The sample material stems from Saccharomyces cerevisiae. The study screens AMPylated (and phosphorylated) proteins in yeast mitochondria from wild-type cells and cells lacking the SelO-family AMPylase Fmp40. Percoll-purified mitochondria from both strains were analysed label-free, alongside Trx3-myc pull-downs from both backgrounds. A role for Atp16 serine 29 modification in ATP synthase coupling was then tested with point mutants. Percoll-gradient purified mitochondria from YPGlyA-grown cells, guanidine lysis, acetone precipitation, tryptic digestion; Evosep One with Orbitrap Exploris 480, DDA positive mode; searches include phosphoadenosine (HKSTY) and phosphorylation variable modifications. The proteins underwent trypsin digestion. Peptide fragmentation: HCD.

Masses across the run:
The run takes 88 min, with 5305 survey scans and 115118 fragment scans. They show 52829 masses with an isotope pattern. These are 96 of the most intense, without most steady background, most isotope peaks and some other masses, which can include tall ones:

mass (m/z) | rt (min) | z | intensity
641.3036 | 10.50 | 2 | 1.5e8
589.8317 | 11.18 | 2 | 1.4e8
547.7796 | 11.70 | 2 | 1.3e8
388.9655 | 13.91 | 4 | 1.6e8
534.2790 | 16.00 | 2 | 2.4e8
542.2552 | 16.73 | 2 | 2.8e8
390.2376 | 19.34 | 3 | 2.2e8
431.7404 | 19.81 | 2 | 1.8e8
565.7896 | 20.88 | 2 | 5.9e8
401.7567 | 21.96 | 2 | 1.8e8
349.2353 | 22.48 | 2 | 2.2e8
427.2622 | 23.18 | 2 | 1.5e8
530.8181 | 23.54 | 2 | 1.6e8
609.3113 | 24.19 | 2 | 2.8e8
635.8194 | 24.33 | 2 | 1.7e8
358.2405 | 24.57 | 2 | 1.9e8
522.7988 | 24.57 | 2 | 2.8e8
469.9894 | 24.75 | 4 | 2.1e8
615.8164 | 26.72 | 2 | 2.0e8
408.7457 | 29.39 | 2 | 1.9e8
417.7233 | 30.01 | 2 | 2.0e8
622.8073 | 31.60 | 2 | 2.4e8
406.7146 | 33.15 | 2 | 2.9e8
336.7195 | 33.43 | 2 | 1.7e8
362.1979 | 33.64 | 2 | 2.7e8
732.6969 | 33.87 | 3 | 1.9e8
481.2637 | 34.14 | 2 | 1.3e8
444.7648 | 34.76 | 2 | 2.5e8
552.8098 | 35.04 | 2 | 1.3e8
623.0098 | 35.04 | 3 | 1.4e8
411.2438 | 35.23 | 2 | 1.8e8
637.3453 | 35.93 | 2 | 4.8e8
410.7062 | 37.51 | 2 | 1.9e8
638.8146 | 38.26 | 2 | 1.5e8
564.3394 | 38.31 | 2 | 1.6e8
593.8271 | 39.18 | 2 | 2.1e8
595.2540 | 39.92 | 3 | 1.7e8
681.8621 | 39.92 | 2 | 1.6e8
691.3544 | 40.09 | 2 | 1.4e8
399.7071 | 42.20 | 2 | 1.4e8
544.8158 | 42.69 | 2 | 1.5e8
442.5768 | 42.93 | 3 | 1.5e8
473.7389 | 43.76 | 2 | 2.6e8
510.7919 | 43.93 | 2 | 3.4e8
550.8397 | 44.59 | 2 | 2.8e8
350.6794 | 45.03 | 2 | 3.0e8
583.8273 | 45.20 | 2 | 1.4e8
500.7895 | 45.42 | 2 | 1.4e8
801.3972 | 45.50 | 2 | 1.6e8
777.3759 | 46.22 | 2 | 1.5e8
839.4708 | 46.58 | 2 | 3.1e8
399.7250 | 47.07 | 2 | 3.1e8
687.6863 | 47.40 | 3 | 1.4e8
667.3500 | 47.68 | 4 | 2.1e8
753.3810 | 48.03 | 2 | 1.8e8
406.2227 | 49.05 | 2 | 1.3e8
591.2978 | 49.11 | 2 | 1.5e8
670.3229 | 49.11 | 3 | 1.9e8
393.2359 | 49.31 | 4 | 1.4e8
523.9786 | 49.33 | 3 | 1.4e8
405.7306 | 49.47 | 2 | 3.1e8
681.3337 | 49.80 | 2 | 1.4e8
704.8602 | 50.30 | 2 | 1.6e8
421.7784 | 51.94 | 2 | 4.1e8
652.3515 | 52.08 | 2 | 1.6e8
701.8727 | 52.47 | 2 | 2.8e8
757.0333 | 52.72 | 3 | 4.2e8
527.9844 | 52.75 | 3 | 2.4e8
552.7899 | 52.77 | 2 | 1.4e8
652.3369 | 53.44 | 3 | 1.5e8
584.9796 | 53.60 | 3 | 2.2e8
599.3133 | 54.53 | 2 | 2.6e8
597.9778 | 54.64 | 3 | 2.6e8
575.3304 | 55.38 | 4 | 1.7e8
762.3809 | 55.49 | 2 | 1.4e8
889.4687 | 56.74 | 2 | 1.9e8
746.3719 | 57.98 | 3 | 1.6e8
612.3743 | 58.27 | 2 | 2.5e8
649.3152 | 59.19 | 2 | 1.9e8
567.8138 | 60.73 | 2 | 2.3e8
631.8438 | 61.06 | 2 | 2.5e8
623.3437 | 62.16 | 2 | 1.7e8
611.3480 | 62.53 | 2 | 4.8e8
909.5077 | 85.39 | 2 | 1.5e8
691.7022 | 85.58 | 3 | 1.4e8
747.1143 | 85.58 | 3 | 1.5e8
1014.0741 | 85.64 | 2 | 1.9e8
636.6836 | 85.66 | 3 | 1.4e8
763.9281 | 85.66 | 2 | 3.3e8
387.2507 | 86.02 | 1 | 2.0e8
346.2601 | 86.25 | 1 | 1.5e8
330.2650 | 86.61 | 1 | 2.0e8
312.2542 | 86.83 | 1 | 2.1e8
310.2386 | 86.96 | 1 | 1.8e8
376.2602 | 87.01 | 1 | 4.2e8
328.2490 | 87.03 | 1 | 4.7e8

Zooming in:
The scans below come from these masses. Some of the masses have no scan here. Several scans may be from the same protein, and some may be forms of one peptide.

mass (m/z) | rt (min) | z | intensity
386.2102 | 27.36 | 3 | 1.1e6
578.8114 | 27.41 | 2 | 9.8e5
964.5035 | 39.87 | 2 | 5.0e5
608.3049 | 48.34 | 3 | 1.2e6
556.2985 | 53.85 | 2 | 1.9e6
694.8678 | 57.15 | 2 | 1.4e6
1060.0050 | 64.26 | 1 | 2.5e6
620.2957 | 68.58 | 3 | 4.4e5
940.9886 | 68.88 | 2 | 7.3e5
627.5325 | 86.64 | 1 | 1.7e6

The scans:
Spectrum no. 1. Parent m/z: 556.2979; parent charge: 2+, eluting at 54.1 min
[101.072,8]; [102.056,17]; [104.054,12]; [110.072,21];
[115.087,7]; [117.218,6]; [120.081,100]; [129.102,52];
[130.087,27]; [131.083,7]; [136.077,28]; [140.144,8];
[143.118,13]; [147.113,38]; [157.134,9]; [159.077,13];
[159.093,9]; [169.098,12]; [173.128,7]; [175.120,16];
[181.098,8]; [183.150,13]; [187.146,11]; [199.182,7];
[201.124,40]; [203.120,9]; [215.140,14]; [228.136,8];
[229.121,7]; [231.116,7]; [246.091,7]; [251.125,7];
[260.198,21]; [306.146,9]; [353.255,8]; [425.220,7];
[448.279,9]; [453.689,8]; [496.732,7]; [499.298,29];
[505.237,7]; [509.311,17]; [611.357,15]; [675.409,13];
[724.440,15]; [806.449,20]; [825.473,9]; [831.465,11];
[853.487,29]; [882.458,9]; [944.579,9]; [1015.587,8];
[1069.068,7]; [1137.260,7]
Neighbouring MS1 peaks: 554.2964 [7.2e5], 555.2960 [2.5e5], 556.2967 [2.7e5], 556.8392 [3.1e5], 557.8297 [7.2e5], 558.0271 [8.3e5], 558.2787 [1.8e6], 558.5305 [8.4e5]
Ions assigned:
immonium F	120.081
y1-H2O	129.102
y1	147.113
y1-NH3	130.087
y2	260.198
y7	806.449
b2	159.077
y6	675.409
immonium M	104.054
y4	448.279
b3	306.146
a2	131.083
Sequence: TGFMNLSTLK (very high)
From: Glycerol kinase (GUT1, P32190)

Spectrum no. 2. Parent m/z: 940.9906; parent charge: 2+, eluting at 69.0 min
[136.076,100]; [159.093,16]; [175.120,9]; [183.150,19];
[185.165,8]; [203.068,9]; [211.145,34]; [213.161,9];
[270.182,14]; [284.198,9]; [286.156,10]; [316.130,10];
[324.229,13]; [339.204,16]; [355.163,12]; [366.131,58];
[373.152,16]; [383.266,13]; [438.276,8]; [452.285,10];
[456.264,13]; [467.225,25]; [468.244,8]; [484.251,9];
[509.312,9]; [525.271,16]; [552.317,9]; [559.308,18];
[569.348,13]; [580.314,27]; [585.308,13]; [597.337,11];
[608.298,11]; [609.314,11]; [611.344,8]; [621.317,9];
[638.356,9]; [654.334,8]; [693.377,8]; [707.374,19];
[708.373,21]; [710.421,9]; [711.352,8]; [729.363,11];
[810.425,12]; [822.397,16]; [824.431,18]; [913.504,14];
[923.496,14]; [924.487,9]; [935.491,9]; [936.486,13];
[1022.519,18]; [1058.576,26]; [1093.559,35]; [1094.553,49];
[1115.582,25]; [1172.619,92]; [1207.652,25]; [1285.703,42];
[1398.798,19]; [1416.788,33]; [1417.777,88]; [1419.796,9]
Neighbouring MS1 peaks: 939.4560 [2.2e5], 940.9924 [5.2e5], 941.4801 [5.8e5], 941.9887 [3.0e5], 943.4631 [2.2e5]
Ions assigned:
immonium Y	136.076
b3	366.131
y11	1093.559
y14	1416.788
y7	707.374
y10	1022.519
y8	822.397
int PLI	324.229
y6	608.298
b2	203.068
y9	935.491
y1	175.120
y9++	468.244
Sequence: SDYVPLIASIDVGTTSSR (very high)
From: Glycerol kinase (GUT1, P32190)

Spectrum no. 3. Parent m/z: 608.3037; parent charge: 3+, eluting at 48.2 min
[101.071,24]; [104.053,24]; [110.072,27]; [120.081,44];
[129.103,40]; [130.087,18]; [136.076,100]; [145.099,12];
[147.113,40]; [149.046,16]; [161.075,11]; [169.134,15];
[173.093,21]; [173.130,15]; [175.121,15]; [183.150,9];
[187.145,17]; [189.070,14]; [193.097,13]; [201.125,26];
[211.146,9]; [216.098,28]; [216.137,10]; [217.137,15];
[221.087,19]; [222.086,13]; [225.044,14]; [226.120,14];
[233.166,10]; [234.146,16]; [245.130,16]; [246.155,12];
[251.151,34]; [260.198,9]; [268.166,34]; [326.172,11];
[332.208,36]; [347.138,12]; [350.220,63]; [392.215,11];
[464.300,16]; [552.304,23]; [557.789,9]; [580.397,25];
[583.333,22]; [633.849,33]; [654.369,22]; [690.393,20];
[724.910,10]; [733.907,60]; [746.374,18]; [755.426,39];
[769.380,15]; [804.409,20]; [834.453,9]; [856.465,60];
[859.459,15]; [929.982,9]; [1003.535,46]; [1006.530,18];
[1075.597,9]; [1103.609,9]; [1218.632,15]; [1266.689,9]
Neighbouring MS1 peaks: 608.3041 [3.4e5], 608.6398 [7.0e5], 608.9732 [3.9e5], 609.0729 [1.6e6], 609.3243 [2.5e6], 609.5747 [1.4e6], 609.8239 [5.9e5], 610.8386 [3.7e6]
Ions assigned:
y8	856.465
y9	1003.535
immonium F	120.081
y7	755.426
b3-H2O	268.166
immonium H	110.072
immonium Q	101.071
immonium M	104.053
y6	654.369
y5	583.333
b2	173.093
y11	1218.632
y14++	769.380
y1	175.121
a2	145.099
int MSQ	347.138
y2	246.155
y10-NH3++	557.789
Sequence: ATIMGMSQFTTASHIAR (very high)
From: Glycerol kinase (GUT1, P32190)

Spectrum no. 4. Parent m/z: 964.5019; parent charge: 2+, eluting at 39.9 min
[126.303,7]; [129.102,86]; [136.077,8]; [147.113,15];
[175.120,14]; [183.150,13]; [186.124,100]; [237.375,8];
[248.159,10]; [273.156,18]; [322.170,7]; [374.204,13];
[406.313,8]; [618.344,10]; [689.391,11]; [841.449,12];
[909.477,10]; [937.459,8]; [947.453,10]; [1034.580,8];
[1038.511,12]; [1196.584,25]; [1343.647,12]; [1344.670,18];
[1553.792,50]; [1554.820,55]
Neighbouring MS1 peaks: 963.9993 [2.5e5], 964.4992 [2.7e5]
Ions assigned:
y1-H2O	129.102
y14	1553.792
y11	1196.584
int SGK	273.156
y1	147.113
b4	374.204
y9	1038.511
y15++	841.449
y12	1343.647
y6	689.391
y2	248.159
y5	618.344
y8	909.477
immonium Y	136.077
Sequence: TSGKPIFSAEGYAIQETK at M+1 (very high)
From: Glycerol kinase (GUT1, P32190)

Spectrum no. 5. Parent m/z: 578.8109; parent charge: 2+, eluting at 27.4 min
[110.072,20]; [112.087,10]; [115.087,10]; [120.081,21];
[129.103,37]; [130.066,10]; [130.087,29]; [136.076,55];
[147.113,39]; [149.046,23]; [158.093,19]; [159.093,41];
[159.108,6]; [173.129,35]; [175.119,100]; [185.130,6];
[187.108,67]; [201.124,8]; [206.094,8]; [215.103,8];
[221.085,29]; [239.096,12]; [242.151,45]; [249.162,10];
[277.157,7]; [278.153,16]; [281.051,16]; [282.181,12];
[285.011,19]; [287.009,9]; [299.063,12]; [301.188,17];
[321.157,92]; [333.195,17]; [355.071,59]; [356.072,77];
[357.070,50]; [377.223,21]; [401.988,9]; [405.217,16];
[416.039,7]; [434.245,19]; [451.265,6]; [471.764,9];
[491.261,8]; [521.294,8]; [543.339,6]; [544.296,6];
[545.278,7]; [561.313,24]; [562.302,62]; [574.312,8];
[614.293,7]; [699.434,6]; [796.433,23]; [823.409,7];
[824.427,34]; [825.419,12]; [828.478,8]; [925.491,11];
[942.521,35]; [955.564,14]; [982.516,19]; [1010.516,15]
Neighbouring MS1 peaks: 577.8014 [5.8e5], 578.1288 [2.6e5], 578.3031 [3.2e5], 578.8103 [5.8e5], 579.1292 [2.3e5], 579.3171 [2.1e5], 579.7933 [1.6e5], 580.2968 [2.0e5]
Ions assigned:
a2	187.108
immonium W	159.093
y1	147.113
y1-H2O	129.103
y7	942.521
b7	824.427
y1-NH3	130.087
a7	796.433
a8	982.516
y2	333.195
b8	1010.516
y7-NH3	925.491
immonium R-NH3	112.087
y7++	471.764
y8++	521.294
b2	215.103
y6	828.478
b5	614.293
y5	699.434
y4	543.339
Sequence: DVNERPLWK (very high)
From: Glycerol kinase (GUT1, P32190)

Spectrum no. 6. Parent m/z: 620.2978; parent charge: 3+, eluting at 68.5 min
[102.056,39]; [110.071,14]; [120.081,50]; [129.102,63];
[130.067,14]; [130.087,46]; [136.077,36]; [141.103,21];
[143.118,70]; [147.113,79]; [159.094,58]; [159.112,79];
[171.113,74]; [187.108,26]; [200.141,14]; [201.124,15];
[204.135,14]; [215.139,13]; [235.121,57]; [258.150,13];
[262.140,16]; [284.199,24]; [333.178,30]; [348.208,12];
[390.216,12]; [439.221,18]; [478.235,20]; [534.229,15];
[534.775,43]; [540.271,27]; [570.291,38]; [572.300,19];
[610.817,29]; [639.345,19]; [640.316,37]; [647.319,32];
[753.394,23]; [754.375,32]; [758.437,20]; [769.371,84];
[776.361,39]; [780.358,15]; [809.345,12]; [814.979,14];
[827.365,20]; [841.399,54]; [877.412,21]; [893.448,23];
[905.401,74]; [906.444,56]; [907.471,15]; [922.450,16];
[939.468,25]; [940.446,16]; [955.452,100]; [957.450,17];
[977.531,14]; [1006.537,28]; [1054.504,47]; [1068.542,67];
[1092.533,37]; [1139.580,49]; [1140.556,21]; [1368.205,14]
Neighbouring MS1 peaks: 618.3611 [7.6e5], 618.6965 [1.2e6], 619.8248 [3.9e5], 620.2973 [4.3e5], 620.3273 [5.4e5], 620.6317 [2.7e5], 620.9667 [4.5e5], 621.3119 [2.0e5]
Ions assigned:
y1	147.113
b7	905.401
y1-H2O	129.102
y7	841.399
immonium F	120.081
y1-NH3	130.087
b6	776.361
immonium E	102.056
immonium Y	136.077
y6	754.375
b5	647.319
y4	540.271
a7	877.412
y5	639.345
y3	439.221
b4	534.229
y2-NH3++	130.067
y2-H2O	258.150
Sequence: DRDFLEEISDVTYEK (very high)
From: Glycerol kinase (GUT1, P32190)

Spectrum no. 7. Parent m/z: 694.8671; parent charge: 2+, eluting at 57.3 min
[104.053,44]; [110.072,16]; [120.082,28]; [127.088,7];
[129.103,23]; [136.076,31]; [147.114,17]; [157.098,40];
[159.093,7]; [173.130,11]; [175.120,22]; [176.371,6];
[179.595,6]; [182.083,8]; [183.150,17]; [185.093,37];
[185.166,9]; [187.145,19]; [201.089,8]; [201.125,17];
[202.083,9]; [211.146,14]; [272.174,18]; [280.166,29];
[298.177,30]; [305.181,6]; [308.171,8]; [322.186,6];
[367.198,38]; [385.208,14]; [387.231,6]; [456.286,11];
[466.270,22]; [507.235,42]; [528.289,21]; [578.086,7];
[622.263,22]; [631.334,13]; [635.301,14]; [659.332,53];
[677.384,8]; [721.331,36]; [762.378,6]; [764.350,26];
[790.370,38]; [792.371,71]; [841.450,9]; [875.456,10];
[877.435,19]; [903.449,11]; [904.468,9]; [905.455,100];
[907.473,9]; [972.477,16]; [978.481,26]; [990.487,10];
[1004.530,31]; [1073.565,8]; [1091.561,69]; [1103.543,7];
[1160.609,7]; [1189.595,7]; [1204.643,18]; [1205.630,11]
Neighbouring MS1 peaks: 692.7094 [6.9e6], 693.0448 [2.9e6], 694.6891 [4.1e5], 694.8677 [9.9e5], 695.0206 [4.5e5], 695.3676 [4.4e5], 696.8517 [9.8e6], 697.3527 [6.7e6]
Ions assigned:
y9	905.455
y8	792.371
y11	1091.561
immonium M	104.053
y5	507.235
a2	157.098
b4-H2O	367.198
b2	185.093
y7	721.331
y10	1004.530
b3	298.177
b3-H2O	280.166
b5-H2O	466.270
y1	175.120
y6	622.263
y12	1204.643
int PL-CO	183.150
int LS	201.125
b4	385.208
int PL	211.146
int LS-CO	173.130
Sequence: SPLSVLAVDGGMSR (very high)
From: Glycerol kinase (GUT1, P32190)

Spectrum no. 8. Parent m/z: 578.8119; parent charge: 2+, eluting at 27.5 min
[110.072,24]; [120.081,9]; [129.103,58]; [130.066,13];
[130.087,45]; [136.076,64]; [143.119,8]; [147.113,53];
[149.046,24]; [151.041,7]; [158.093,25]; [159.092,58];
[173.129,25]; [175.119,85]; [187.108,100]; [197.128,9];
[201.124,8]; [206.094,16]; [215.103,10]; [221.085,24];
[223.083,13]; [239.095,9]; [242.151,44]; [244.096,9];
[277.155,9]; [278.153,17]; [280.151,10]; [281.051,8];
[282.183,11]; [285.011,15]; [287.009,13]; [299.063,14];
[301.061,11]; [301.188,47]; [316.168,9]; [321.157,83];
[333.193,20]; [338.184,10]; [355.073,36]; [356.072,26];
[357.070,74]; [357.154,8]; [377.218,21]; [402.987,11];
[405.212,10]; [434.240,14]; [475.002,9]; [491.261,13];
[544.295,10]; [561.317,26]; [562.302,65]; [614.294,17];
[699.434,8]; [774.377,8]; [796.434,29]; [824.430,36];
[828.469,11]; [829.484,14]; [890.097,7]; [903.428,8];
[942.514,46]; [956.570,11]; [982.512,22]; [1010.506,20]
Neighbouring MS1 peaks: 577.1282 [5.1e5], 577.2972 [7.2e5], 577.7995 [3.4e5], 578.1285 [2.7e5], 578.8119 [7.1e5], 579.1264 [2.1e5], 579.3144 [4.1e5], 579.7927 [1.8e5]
Same precursor as scan 5 and at about the same time. The peaks in common include that scan's b5, b7, b8, y1, y2, y5, y6 and y7.
Ions assigned:
a2	187.108
immonium W	159.092
y1-H2O	129.103
y1	147.113
y7	942.514
y1-NH3	130.087
b7	824.430
a7	796.434
a8	982.512
y2	333.193
b8	1010.506
b5	614.294
y6	828.469
b2	215.103
y2-NH3	316.168
y5	699.434
Sequence: DVNERPLWK (very high)
From: Glycerol kinase (GUT1, P32190)

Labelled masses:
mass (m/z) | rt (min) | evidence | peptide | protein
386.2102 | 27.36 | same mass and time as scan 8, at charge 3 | DVNERPLWK | GUT1
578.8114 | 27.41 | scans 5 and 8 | DVNERPLWK | GUT1
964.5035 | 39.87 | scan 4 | TSGKPIFSAEGYAIQETK at M+1 | GUT1
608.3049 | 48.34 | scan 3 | ATIMGMSQFTTASHIAR | GUT1
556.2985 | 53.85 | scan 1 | TGFMNLSTLK | GUT1
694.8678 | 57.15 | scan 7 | SPLSVLAVDGGMSR | GUT1
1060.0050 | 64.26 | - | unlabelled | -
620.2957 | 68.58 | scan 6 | DRDFLEEISDVTYEK | GUT1
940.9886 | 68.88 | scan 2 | SDYVPLIASIDVGTTSSR | GUT1
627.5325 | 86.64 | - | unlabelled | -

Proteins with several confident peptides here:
- Scans 1, 2, 3, 4, 5, 6, 7 and 8: 7 peptides of Glycerol kinase (GUT1, P32190). These scans cover residues 43-60, 111-128, 312-321, 515-531, 559-587 and 628-636 of its 709 residues.